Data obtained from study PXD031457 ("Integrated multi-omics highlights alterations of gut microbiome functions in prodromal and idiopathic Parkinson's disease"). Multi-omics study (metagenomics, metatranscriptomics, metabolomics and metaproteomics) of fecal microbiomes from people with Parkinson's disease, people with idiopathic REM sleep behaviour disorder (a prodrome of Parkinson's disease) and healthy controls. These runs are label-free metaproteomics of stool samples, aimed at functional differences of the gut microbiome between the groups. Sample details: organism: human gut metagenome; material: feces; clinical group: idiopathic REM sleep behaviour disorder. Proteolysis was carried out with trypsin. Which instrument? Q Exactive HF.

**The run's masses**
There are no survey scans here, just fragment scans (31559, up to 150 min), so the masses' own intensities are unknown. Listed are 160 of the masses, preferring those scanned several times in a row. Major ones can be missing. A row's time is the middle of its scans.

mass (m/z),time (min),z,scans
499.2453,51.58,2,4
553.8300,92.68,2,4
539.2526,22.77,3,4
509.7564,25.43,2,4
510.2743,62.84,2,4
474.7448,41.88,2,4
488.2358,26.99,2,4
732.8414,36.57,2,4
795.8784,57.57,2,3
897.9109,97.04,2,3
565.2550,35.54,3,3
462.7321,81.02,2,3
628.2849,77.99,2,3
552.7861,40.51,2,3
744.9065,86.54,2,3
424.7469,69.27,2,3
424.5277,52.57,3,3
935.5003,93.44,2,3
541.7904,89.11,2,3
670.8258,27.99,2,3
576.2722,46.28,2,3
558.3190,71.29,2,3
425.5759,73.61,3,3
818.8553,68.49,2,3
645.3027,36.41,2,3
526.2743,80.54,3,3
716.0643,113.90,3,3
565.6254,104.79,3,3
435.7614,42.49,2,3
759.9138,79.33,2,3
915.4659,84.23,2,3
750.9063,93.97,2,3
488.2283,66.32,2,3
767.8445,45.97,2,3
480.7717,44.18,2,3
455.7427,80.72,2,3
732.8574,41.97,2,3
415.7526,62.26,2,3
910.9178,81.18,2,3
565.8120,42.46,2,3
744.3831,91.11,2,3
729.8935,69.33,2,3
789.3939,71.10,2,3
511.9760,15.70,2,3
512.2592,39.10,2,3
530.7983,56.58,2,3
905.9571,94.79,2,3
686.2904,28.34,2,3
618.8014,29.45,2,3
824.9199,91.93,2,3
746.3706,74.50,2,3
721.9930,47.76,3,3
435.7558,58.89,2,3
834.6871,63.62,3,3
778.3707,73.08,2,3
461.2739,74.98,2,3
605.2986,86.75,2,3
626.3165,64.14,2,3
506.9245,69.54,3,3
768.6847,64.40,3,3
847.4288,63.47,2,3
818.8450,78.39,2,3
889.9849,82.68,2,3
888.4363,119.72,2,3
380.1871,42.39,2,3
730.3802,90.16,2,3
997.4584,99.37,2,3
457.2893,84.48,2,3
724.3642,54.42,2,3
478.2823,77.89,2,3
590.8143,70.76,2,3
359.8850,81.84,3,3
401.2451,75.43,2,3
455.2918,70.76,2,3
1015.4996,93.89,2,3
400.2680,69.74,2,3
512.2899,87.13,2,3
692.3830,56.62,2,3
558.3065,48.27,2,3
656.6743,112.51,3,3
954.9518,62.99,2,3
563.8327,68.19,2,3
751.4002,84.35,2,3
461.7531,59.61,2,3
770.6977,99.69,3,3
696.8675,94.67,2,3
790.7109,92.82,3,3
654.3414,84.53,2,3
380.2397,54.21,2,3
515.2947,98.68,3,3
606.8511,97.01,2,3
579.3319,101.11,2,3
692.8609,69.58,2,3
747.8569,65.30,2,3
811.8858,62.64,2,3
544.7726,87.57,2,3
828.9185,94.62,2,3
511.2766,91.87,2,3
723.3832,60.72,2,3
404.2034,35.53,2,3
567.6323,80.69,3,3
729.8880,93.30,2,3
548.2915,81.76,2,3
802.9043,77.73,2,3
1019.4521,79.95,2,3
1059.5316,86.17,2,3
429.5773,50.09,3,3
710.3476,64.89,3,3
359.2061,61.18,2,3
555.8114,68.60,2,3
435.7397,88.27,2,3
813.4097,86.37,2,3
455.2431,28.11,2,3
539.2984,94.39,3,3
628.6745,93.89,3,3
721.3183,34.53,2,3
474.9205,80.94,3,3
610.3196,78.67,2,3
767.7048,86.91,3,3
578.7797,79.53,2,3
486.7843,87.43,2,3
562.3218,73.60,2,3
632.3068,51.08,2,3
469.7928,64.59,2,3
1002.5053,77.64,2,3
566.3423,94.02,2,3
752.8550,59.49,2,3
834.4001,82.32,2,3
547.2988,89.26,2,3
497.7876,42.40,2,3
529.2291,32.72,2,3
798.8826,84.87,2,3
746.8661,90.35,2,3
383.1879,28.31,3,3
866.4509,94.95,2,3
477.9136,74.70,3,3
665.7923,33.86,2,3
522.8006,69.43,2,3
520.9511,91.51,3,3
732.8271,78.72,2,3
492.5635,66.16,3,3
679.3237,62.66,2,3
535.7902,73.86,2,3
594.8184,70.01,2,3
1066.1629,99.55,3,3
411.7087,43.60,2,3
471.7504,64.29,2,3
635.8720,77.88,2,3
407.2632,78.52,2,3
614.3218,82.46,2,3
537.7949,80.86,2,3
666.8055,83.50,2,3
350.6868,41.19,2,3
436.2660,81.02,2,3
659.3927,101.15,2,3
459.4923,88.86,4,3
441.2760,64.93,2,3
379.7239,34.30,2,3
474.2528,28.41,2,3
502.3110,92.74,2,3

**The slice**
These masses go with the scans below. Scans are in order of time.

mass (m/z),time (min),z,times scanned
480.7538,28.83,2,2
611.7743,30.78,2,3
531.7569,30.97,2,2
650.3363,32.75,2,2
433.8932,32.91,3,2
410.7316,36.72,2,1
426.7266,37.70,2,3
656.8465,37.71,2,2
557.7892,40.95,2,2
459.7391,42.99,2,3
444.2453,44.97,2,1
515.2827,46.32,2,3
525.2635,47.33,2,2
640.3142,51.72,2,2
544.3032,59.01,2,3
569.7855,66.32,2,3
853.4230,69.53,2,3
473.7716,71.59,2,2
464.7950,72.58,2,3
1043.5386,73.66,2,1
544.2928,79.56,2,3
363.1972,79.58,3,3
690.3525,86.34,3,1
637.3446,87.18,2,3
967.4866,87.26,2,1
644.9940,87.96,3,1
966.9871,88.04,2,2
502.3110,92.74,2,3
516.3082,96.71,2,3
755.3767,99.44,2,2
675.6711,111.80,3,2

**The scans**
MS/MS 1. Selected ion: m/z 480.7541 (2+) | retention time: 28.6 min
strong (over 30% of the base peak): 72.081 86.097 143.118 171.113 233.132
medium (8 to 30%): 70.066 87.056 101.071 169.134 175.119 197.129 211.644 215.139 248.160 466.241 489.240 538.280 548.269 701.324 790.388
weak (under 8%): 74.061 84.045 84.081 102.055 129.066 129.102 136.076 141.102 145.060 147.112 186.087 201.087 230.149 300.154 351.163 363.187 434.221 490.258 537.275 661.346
What it could be:
* VAEINADTK (prob. 0.99)
Marked peaks:
72.081 → Imm-V
74.061 → Imm-T
84.045 → Imm-E-H2O
84.081 → Imm-K-NH3
86.097 → Imm-L/I
87.056 → Imm-N
102.055 → Imm-E
129.102 → y1-H2O
143.118 → a2
147.112 → y1
171.113 → b2
186.087 → NA internal
201.087 → AE internal
230.149 → y2-H2O
248.160 → y2
300.154 → b3
363.187 → y3
434.221 → y4
548.269 → y5
661.346 → y6
790.388 → y7

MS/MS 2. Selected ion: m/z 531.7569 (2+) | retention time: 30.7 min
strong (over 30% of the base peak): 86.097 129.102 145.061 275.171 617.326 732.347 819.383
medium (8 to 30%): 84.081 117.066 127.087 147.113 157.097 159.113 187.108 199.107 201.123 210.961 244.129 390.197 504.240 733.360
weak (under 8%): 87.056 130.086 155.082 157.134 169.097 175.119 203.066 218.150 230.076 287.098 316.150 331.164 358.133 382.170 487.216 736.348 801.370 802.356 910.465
What it could be:
* SGVSDLNDGAK (prob. 0.99)
Marked peaks:
84.081 → Imm-K-NH3
86.097 → Imm-L/I
87.056 → Imm-N
117.066 → a2
129.102 → y1-H2O
130.086 → y1-NH3
145.061 → b2
147.113 → y1
157.097 → GV internal
159.113 → VS-CO internal
169.097 → VS-H2O internal
187.108 → VS internal
201.123 → y2-NH3
203.066 → SD internal
218.150 → y2
230.076 → ND internal
244.129 → b3
275.171 → y3
287.098 → NDG internal
316.150 → SDL internal
331.164 → b4
358.133 → NDGA internal
390.197 → y4
487.216 → y5-NH3
504.240 → y5
617.326 → y6
732.347 → y7
801.370 → y8-H2O
802.356 → y8-NH3
819.383 → y8

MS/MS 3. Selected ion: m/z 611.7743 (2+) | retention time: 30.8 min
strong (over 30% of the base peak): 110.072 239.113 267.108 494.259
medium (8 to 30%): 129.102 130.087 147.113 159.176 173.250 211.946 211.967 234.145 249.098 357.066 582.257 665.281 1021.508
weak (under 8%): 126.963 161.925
What it could be:
* HETVDM[Oxidation]PYSK (prob. 0.99)
Marked peaks:
110.072 → Imm-H
129.102 → y1-H2O
130.087 → y1-NH3
147.113 → y1
234.145 → y2
239.113 → a2
249.098 → b2-H2O
267.108 → b2
494.259 → y4
582.257 → b5

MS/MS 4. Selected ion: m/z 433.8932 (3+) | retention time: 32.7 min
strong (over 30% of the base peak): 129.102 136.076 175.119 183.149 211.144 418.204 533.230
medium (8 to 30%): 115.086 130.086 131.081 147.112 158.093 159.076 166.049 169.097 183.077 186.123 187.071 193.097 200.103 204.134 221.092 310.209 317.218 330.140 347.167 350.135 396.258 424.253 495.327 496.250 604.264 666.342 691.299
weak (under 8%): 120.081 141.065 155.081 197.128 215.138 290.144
What it could be:
* GKPIVNSADAGDR (prob. 0.99)
Marked peaks:
131.081 → SA-CO internal
141.065 → SA-H2O internal
158.093 → y1-NH3
159.076 → SA internal
169.097 → b2-NH3
175.119 → y1
183.149 → PI-CO internal
186.123 → b2
187.071 → AD internal
211.144 → PI internal
290.144 → y2
310.209 → PIV internal
330.140 → y3-NH3
347.167 → y3
396.258 → b4
418.204 → y4
424.253 → PIVN internal
495.327 → b5
533.230 → y5
604.264 → y6
691.299 → y7

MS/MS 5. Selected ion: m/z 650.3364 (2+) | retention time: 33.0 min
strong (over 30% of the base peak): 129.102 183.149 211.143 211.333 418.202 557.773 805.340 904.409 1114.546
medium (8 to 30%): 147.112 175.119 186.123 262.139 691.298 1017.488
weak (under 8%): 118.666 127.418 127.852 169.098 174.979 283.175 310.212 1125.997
The same neutral mass as scan 4, at another charge and at about the same time. Recurring here: scan 4's b2, y1, y4 and y7.
What it could be:
* GKPIVNSADAGDR (prob. 0.99)
Marked peaks:
169.098 → b2-NH3
175.119 → y1
183.149 → PI-CO internal
186.123 → b2
211.143 → PI internal
283.175 → b3
310.212 → PIV internal
418.202 → y4
557.773 → y11²⁺
691.298 → y7
805.340 → y8
904.409 → y9
1017.488 → y10
1114.546 → y11

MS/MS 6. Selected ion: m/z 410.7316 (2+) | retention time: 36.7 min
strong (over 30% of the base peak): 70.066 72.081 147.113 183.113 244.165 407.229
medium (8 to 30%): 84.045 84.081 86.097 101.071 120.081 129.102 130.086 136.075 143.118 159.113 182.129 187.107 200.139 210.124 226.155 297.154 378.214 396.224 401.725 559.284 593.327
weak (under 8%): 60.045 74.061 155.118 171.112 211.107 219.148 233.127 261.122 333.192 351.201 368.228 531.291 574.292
What it could be:
* QVSVYPK (prob. 0.80)
Marked peaks:
60.045 → Imm-S
70.066 → Imm-P
72.081 → Imm-V
84.045 → Imm-Q-NH3
84.081 → Imm-K-NH3
101.071 → a1
129.102 → y1-H2O
130.086 → y1-NH3
136.075 → Imm-Y
147.113 → y1
159.113 → VS-CO internal
187.107 → VS internal
200.139 → a2
210.124 → b2-H2O
211.107 → b2-NH3
226.155 → y2-H2O
233.127 → YP-CO internal
244.165 → y2
261.122 → YP internal
297.154 → b3-H2O
396.224 → b4-H2O
401.725 → prec-H2O²⁺
407.229 → y3
559.284 → b5-H2O
593.327 → y5

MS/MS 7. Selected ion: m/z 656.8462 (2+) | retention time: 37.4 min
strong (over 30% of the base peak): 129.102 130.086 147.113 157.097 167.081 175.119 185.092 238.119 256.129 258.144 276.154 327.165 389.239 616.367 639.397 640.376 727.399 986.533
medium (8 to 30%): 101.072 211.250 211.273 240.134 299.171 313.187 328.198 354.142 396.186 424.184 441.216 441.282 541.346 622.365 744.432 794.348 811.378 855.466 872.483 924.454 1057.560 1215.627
What it could be:
* PSAANQQGGIIEK (prob. 0.99)
Marked peaks:
101.072 → Imm-Q
129.102 → y1-H2O
130.086 → y1-NH3
147.113 → y1
157.097 → a2
167.081 → b2-H2O
185.092 → b2
238.119 → b3-H2O
256.129 → b3
258.144 → y2-H2O
276.154 → y2
299.171 → a4
327.165 → b4
389.239 → y3
424.184 → b5-NH3
441.216 → b5
616.367 → y6
727.399 → y7-NH3
744.432 → y7
794.348 → b9-NH3
811.378 → b9
855.466 → y8-NH3
872.483 → y8
924.454 → b10
986.533 → y9
1057.560 → y10
1215.627 → y12

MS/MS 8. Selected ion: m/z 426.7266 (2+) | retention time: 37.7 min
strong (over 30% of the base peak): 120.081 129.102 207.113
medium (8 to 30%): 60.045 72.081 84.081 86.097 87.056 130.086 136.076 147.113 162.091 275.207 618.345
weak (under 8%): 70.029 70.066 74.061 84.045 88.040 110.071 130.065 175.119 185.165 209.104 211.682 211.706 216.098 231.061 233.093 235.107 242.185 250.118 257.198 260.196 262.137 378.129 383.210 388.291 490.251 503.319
What it could be:
* SFDDLKK (prob. 0.99)
Marked peaks:
60.045 → a1
84.081 → Imm-K-NH3
86.097 → Imm-L/I
88.040 → Imm-D
120.081 → Imm-F
129.102 → y1-H2O
130.086 → y1-NH3
147.113 → y1
207.113 → a2
231.061 → DD internal
235.107 → b2
242.185 → LK internal
257.198 → y2-H2O
275.207 → y2
378.129 → FDD internal
383.210 → y6²⁺
388.291 → y3
503.319 → y4
618.345 → y5

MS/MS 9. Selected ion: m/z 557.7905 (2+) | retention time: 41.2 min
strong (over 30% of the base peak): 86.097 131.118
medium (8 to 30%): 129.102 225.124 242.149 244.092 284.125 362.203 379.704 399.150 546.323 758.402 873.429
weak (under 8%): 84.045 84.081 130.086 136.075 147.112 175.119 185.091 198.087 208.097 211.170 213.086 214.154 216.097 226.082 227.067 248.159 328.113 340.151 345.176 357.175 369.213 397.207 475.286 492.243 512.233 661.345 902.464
What it could be:
* LQDPDAINTK (prob. 0.99)
Marked peaks:
84.045 → Imm-Q-NH3
84.081 → Imm-K-NH3
86.097 → Imm-L/I
129.102 → y1-H2O
130.086 → y1-NH3
147.112 → y1
185.091 → DP-CO internal
198.087 → NT-H2O internal
213.086 → DP internal
214.154 → a2
216.097 → NT internal
225.124 → b2-NH3
242.149 → b2
244.092 → QD internal
248.159 → y2
284.125 → PDA internal
328.113 → DPD internal
340.151 → b3-NH3
345.176 → y3-NH3
357.175 → b3
362.203 → y3
379.704 → y7²⁺
397.207 → PDAI internal
399.150 → DPDA internal
475.286 → y4
492.243 → y9-H2O²⁺
546.323 → y5
661.345 → y6
758.402 → y7
873.429 → y8

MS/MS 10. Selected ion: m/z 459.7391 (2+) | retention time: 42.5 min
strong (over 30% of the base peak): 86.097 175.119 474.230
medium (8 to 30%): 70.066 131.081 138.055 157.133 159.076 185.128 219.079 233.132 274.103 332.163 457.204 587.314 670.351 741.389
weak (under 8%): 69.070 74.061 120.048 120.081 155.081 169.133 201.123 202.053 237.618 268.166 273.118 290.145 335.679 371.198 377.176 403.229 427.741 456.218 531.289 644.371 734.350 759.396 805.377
What it could be:
* SADIQLDR selected as M+1 (prob. 0.99)
Marked peaks:
86.097 → Imm-L/I
131.081 → a2
159.076 → b2
175.119 → y1
273.118 → y2-NH3
274.103 → b3
290.145 → y2
371.198 → y6-H2O²⁺
403.229 → y3
531.289 → y4
644.371 → y5
741.389 → y6-H2O
759.396 → y6

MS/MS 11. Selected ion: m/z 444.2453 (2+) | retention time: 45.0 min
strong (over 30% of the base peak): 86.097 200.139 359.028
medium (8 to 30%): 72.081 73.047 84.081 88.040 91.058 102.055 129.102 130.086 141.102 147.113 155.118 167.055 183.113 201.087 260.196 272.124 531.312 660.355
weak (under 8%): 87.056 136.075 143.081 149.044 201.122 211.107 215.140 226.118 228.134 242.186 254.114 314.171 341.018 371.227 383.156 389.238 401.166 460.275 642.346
What it could be:
* NIEAAQ[Deamidated]LK (prob. 0.99)
Marked peaks:
84.081 → Imm-K-NH3
86.097 → Imm-L/I
87.056 → a1
102.055 → Imm-E
129.102 → y1-H2O
130.086 → y1-NH3
143.081 → AA internal
147.113 → y1
200.139 → a2
201.087 → EA internal
211.107 → b2-NH3
228.134 → b2
242.186 → y2-H2O
254.114 → EAA-H2O internal
260.196 → y2
272.124 → EAA internal
314.171 → IEA internal
371.227 → y3-H2O
389.238 → y3
401.166 → EAAQ[Deamidated] internal
460.275 → y4
531.312 → y5
642.346 → y6-H2O
660.355 → y6

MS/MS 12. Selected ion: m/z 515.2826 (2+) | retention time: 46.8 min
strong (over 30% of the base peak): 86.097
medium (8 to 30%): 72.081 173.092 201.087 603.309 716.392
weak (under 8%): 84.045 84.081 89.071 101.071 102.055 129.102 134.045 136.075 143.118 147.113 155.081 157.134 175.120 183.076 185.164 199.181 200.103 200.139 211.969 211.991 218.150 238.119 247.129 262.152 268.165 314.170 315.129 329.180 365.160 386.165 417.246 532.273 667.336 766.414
What it could be:
* EAILADAQAK (prob. 0.99)
Marked peaks:
84.045 → Imm-E-H2O
84.081 → Imm-K-NH3
86.097 → Imm-L/I
101.071 → Imm-Q
102.055 → a1
129.102 → y1-H2O
147.113 → y1
173.092 → a2
183.076 → b2-H2O
200.103 → AQ internal
200.139 → y2-H2O
201.087 → b2
218.150 → y2
314.170 → b3
315.129 → DAQ internal
329.180 → y3-NH3
386.165 → ADAQ internal
417.246 → y4
532.273 → y5
603.309 → y6
716.392 → y7

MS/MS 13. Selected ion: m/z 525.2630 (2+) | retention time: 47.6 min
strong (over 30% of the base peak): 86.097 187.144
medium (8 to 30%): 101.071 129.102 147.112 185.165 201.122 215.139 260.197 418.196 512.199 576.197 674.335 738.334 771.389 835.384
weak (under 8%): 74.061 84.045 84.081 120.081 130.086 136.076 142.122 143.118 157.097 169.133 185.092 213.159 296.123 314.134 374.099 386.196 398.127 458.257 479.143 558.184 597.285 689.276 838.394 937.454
What it could be:
* TLPSEM[Oxidation]DIK (prob. 0.98)
Marked peaks:
74.061 → a1
84.045 → Imm-E-H2O
84.081 → Imm-K-NH3
86.097 → Imm-L/I
129.102 → y1-H2O
130.086 → y1-NH3
147.112 → y1
157.097 → PS-CO internal
185.092 → PS internal
187.144 → a2
215.139 → b2
260.197 → y2
296.123 → PSE-H2O internal
314.134 → PSE internal
386.196 → y7-CH4SO²⁺
418.196 → y7²⁺
458.257 → y4-CH4SO
479.143 → SEM[Oxidation]D internal
576.197 → PSEM[Oxidation]D internal
674.335 → y6-CH4SO
689.276 → PSEM[Oxidation]DI internal
738.334 → y6
771.389 → y7-CH4SO
835.384 → y7

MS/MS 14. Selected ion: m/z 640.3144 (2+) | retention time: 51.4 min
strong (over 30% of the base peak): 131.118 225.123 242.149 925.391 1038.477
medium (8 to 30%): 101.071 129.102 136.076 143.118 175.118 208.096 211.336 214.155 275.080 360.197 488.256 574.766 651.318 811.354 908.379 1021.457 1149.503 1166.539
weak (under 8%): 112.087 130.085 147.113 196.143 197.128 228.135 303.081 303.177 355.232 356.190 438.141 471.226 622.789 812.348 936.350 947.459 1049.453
What it could be:
* IQINC[Carbamidomethyl]YQGQR (prob. 0.99)
Marked peaks:
101.071 → Imm-Q
112.087 → Imm-R-NH3
136.076 → Imm-Y
175.118 → y1
214.155 → a2
225.123 → b2-NH3
228.135 → IN internal
242.149 → b2
275.080 → NC[Carbamidomethyl] internal
303.177 → y2
355.232 → b3
356.190 → QIN internal
360.197 → y3
438.141 → NC[Carbamidomethyl]Y internal
471.226 → y4-NH3
488.256 → y4
651.318 → y5
811.354 → y6
925.391 → y7
1021.457 → y8-NH3
1038.477 → y8
1149.503 → y9-NH3
1166.539 → y9

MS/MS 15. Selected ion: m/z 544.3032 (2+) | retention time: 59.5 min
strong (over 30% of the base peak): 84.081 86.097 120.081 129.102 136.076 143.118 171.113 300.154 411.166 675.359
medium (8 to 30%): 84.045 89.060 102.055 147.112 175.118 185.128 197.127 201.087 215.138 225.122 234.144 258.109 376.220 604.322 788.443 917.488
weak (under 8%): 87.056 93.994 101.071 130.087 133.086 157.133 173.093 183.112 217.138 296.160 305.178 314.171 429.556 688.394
What it could be:
* VAEIALDAASK (prob. 0.99)
Marked peaks:
84.045 → Imm-E-H2O
84.081 → Imm-K-NH3
86.097 → Imm-L/I
102.055 → Imm-E
129.102 → y1-H2O
130.087 → y1-NH3
143.118 → a2
147.112 → y1
157.133 → IA-CO internal
171.113 → b2
173.093 → AE-CO internal
185.128 → IA internal
201.087 → AE internal
234.144 → y2
258.109 → DAA internal
296.160 → AEI-H2O internal
300.154 → b3
305.178 → y3
314.171 → AEI internal
376.220 → y4
604.322 → y6
675.359 → y7
788.443 → y8
917.488 → y9

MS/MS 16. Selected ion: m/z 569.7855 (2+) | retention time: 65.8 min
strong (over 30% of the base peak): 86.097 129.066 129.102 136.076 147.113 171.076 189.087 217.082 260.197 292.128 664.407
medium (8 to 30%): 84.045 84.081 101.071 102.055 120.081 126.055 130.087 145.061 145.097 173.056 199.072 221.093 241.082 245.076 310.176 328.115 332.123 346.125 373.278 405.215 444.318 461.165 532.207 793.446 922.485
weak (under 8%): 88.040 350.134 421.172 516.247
What it could be:
* TDEEGYALLK (prob. 0.99)
Marked peaks:
84.045 → Imm-E-H2O
84.081 → Imm-K-NH3
86.097 → Imm-L/I
88.040 → Imm-D
102.055 → Imm-E
129.102 → y1-H2O
130.087 → y1-NH3
136.076 → Imm-Y
147.113 → y1
189.087 → a2
199.072 → b2-H2O
217.082 → b2
221.093 → GY internal
245.076 → DE internal
260.197 → y2
292.128 → GYA internal
328.115 → b3-H2O
332.123 → EGY-H2O internal
346.125 → b3
350.134 → EGY internal
373.278 → y3
405.215 → GYAL internal
421.172 → EGYA internal
444.318 → y4
664.407 → y6
793.446 → y7
922.485 → y8

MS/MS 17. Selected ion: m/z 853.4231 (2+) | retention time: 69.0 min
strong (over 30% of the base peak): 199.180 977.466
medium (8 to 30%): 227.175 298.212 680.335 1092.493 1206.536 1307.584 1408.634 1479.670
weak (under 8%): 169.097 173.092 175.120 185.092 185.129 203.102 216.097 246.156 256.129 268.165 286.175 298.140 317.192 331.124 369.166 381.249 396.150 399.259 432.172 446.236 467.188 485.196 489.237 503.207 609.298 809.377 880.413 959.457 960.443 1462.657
What it could be: no peptide assigned

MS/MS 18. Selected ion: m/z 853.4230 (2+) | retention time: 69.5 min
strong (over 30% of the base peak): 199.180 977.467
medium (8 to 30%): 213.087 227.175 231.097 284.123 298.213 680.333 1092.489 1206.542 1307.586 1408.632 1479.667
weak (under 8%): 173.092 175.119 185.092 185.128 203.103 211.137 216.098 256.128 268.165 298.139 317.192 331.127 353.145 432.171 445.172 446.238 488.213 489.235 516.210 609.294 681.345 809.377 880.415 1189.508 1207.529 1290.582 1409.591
What it could be: unassigned

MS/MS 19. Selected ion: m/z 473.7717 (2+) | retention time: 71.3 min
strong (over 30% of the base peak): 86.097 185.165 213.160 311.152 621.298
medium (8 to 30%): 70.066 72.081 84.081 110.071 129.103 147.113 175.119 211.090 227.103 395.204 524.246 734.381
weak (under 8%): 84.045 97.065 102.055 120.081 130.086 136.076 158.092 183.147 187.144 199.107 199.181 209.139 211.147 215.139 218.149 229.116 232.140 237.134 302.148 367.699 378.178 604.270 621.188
What it could be:
* LVLPEYGR (prob. 0.50)
* IVLPEYGR (prob. 0.50)
I/L variants: identical fragment masses.
Marked peaks under the best match:
70.066 → Imm-P
72.081 → Imm-V
84.045 → Imm-E-H2O
86.097 → Imm-L/I
102.055 → Imm-E
136.076 → Imm-Y
158.092 → y1-NH3
175.119 → y1
185.165 → a2
199.107 → PE-CO internal
213.160 → b2
227.103 → PE internal
232.140 → y2
302.148 → y5-H2O²⁺
311.152 → y5²⁺
367.699 → y6²⁺
378.178 → y3-NH3
395.204 → y3
524.246 → y4
604.270 → y5-NH3
621.298 → y5
734.381 → y6

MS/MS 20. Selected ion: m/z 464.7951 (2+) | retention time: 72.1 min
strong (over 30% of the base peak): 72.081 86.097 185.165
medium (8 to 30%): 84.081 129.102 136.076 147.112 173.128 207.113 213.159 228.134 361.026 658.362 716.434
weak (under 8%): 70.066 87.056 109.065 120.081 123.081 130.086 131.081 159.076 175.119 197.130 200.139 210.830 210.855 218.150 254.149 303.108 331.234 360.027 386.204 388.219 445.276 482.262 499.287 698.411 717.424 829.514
What it could be: no peptide assigned

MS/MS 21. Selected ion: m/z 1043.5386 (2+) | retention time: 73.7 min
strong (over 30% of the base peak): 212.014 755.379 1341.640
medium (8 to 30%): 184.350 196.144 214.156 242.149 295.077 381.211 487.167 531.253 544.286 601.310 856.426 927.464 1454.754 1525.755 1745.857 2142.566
What it could be:
* QIVGYAIGTQQATPGPANSGR (prob. 0.90)
Marked peaks:
214.156 → a2
242.149 → b2
381.211 → b4-NH3
601.310 → y6
755.379 → y8
856.426 → y9
927.464 → y10
1341.640 → y14
1525.755 → y16
1745.857 → y18

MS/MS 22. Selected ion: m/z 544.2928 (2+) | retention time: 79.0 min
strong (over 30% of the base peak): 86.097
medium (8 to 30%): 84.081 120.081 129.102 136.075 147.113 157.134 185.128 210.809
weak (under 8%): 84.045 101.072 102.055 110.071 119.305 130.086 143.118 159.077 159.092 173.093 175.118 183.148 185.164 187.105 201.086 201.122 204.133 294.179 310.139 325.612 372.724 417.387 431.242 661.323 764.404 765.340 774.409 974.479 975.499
What it could be:
* IAELTEHFK (prob. 0.99)
Marked peaks:
84.045 → Imm-E-H2O
84.081 → Imm-K-NH3
86.097 → Imm-L/I
102.055 → Imm-E
110.071 → Imm-H
120.081 → Imm-F
129.102 → y1-H2O
130.086 → y1-NH3
147.113 → y1
157.134 → a2
173.093 → AE-CO internal
185.128 → b2
201.086 → AE internal
294.179 → y2
431.242 → y3
661.323 → y5
774.409 → y6
974.479 → y8

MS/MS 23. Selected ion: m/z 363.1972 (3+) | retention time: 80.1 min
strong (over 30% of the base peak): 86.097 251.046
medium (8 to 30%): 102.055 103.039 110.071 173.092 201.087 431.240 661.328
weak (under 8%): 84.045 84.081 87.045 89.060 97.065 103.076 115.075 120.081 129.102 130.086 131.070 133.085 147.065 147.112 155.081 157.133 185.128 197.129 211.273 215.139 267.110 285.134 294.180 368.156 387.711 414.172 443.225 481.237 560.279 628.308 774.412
The same neutral mass as scan 22, at another charge. Shared peaks include that scan's b2, y1, y2, y3, y5 and y6.
What it could be:
* IAELTEHFK (prob. 0.99)
Marked peaks:
84.045 → Imm-E-H2O
84.081 → Imm-K-NH3
86.097 → Imm-L/I
102.055 → Imm-E
110.071 → Imm-H
120.081 → Imm-F
129.102 → y1-H2O
130.086 → y1-NH3
147.112 → y1
157.133 → a2
173.092 → AE-CO internal
185.128 → b2
197.129 → LT-H2O internal
201.087 → AE internal
215.139 → LT internal
267.110 → EH internal
285.134 → HF internal
294.180 → y2
368.156 → TEH internal
387.711 → y6²⁺
431.240 → y3
443.225 → y7-H2O²⁺
481.237 → LTEH internal
560.279 → y4
661.328 → y5
774.412 → y6

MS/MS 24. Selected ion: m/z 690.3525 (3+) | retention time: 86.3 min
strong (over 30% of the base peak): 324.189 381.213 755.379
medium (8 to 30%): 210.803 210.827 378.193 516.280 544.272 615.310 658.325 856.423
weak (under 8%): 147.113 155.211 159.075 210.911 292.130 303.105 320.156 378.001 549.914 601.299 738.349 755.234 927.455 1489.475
Relative to scan 21, this peptide measures about 17.03 Da lighter. Shared peaks include scan 21's y6, y8, y9 and y10.
What it could be:
* [Gln->pyro-Glu]-QIVGYAIGTQQATPGPANSGR (prob. 0.90)
Marked peaks:
159.075 → GT internal
292.130 → GYA internal
320.156 → VGY internal
324.189 → b3
378.193 → y8²⁺
381.213 → b4
516.280 → a5
544.272 → b5
601.299 → y6
615.310 → b6
658.325 → y7
738.349 → y8-NH3
755.379 → y8
856.423 → y9
927.455 → y10

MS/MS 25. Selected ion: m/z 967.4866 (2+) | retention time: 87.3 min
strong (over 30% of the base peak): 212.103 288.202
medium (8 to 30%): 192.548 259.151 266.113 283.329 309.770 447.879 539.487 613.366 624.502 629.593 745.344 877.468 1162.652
What it could be:
* NPASESGQSVVYTPIDIR selected as M+1 (prob. 0.90)
Marked peaks:
212.103 → b2
266.113 → b3-NH3
288.202 → y2
613.366 → y5
877.468 → y7
1162.652 → y10

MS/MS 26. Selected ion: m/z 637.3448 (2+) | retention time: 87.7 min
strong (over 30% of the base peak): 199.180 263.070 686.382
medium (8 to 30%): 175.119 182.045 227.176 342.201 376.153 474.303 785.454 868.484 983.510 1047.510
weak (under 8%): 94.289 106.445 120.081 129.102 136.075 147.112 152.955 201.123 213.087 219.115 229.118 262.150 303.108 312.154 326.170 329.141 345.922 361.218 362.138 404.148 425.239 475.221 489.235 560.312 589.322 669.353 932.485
What it could be:
* ILDM[Oxidation]VPDIVSR (prob. 0.99)
Marked peaks:
175.119 → y1
199.180 → a2
201.123 → LD-CO internal
213.087 → PD internal
227.176 → b2
229.118 → LD internal
262.150 → y2
263.070 → DM[Oxidation] internal
312.154 → VPD internal
326.170 → PDI internal
342.201 → b3
361.218 → y3
362.138 → DM[Oxidation]V internal
376.153 → LDM[Oxidation] internal
425.239 → b4-CH4SO
474.303 → y4
475.221 → LDM[Oxidation]V internal
489.235 → b4
669.353 → y6-NH3
686.382 → y6
785.454 → y7
868.484 → y8-CH4SO
932.485 → y8
983.510 → y9-CH4SO
1047.510 → y9

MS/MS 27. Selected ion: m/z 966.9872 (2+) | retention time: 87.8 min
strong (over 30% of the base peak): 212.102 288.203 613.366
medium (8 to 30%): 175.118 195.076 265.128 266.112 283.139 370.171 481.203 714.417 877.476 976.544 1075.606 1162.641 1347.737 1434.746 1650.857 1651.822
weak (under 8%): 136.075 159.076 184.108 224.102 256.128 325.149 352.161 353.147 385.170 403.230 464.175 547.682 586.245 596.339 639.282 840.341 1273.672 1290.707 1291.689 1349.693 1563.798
What it could be:
* NPASESGQSVVYTPIDIR (prob. 0.99)
Marked peaks:
136.075 → Imm-Y
159.076 → AS internal
175.118 → y1
184.108 → a2
195.076 → b2-NH3
212.102 → b2
256.128 → PAS internal
265.128 → b3-H2O
266.112 → b3-NH3
283.139 → b3
288.203 → y2
352.161 → b4-H2O
353.147 → b4-NH3
370.171 → b4
385.170 → PASE internal
403.230 → y3
481.203 → b5-H2O
586.245 → b6
596.339 → y5-NH3
613.366 → y5
714.417 → y6
840.341 → b9-H2O
877.476 → y7
976.544 → y8
1075.606 → y9
1162.641 → y10
1273.672 → y11-NH3
1290.707 → y11
1347.737 → y12
1434.746 → y13
1563.798 → y14

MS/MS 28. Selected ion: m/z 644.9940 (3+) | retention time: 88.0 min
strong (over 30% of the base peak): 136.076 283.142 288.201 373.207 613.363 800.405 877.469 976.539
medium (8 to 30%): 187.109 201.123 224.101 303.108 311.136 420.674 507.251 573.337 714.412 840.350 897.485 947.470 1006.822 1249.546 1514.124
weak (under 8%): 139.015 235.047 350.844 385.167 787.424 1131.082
The same neutral mass as scan 27, at another charge and at about the same time. Recurring here: that scan's b3, y2, y5, y6, y7 and y8.
What it could be:
* NPASESGQSVVYTPIDIR (prob. 0.90)
Marked peaks:
136.076 → Imm-Y
283.142 → b3
288.201 → y2
385.167 → PASE internal
613.363 → y5
714.412 → y6
840.350 → b9-H2O
877.469 → y7
976.539 → y8

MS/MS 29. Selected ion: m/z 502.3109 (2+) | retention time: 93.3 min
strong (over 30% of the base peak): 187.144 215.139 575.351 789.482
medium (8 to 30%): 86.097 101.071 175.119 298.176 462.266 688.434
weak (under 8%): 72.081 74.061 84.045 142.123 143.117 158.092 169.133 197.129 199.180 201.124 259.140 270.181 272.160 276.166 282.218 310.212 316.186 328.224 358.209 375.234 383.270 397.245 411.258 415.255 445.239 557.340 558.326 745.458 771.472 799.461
What it could be:
* TLTLLSVTR (prob. 0.99)
Marked peaks:
72.081 → Imm-V
74.061 → a1
86.097 → Imm-L/I
158.092 → y1-NH3
175.119 → y1
187.144 → a2
197.129 → b2-H2O
201.124 → LS internal
215.139 → b2
259.140 → y2-NH3
276.166 → y2
298.176 → b3-H2O
310.212 → LTL-H2O internal
316.186 → b3
328.224 → LTL internal
358.209 → y3-NH3
375.234 → y3
411.258 → b4-H2O
415.255 → TLLS internal
445.239 → y4-NH3
462.266 → y4
557.340 → y5-H2O
558.326 → y5-NH3
575.351 → y5
688.434 → y6
771.472 → y7-H2O
789.482 → y7

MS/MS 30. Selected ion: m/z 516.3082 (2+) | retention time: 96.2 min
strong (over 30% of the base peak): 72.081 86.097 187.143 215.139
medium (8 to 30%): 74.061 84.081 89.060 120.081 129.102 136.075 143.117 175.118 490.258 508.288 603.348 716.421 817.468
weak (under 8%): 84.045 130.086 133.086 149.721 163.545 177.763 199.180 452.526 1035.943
Relative to scan 29, this peptide measures about 27.99 Da heavier. Recurring here: scan 29's b2 and y1. Moved by the same mass: that scan's y4 to 490.258, y5 to 603.348, y6 to 716.421, y7 to 817.468.
What it could be:
* TLTLLS[Formyl]VTR (prob. 0.50)
* TLTLLSVT[Formyl]R (prob. 0.40)
The peaks do not settle the modification site.
Marked peaks under the best match:
72.081 → Imm-V
74.061 → a1
86.097 → Imm-L/I
175.118 → y1
187.143 → a2
215.139 → b2
490.258 → y4
603.348 → y5
716.421 → y6
817.468 → y7

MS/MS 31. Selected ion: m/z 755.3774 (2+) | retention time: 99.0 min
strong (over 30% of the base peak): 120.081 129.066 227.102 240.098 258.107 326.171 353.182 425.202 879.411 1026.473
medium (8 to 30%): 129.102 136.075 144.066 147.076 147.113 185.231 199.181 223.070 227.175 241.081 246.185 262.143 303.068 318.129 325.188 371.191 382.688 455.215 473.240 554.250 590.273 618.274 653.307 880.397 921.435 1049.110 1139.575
What it could be:
* EQLIFPEVEYDK (prob. 0.99)
Marked peaks:
120.081 → Imm-F
129.102 → y1-H2O
136.075 → Imm-Y
147.113 → y1
199.181 → LI-CO internal
227.102 → PE internal
227.175 → LI internal
240.098 → b2-H2O
241.081 → b2-NH3
258.107 → b2
262.143 → y2
326.171 → PEV internal
353.182 → b3-H2O
371.191 → b3
425.202 → y3
455.215 → PEVE internal
473.240 → FPEV internal
554.250 → y4
618.274 → PEVEY internal
653.307 → y5
879.411 → y7
1026.473 → y8
1139.575 → y9

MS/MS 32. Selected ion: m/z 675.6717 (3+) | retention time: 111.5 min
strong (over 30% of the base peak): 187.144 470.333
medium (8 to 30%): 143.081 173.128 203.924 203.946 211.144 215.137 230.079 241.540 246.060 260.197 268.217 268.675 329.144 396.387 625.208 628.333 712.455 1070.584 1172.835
What it could be:
* AAADVYM[Oxidation]FANDQLEPLIK (prob. 0.90)
Marked peaks:
143.081 → b2
187.144 → y3²⁺
211.144 → PL internal
230.079 → ND internal
260.197 → y2
329.144 → b4
470.333 → y4
712.455 → y6

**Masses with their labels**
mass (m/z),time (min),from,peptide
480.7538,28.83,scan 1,VAEINADTK
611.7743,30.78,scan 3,HETVDM[Oxidation]PYSK
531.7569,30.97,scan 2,SGVSDLNDGAK
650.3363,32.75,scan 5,GKPIVNSADAGDR
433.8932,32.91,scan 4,GKPIVNSADAGDR
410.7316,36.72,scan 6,QVSVYPK (uncertain)
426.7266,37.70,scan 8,SFDDLKK
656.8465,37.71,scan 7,PSAANQQGGIIEK
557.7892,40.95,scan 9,LQDPDAINTK
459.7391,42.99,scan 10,SADIQLDR selected as M+1
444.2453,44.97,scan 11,NIEAAQ[Deamidated]LK
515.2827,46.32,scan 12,EAILADAQAK
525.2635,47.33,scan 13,TLPSEM[Oxidation]DIK
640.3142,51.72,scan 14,IQINC[Carbamidomethyl]YQGQR
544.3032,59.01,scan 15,VAEIALDAASK
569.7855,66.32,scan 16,TDEEGYALLK
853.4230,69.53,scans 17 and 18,unknown
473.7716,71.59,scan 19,LVLPEYGR (I or L uncertain)
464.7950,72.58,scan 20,unknown
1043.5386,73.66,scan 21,QIVGYAIGTQQATPGPANSGR
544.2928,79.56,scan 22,IAELTEHFK
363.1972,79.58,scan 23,IAELTEHFK
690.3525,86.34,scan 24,[Gln->pyro-Glu]-QIVGYAIGTQQATPGPANSGR
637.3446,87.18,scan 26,ILDM[Oxidation]VPDIVSR
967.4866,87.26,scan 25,NPASESGQSVVYTPIDIR selected as M+1
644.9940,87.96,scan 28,NPASESGQSVVYTPIDIR
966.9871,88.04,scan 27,NPASESGQSVVYTPIDIR
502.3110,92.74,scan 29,TLTLLSVTR
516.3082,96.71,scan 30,TLTLLS[Formyl]VTR (site uncertain)
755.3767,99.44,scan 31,EQLIFPEVEYDK
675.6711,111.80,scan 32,AAADVYM[Oxidation]FANDQLEPLIK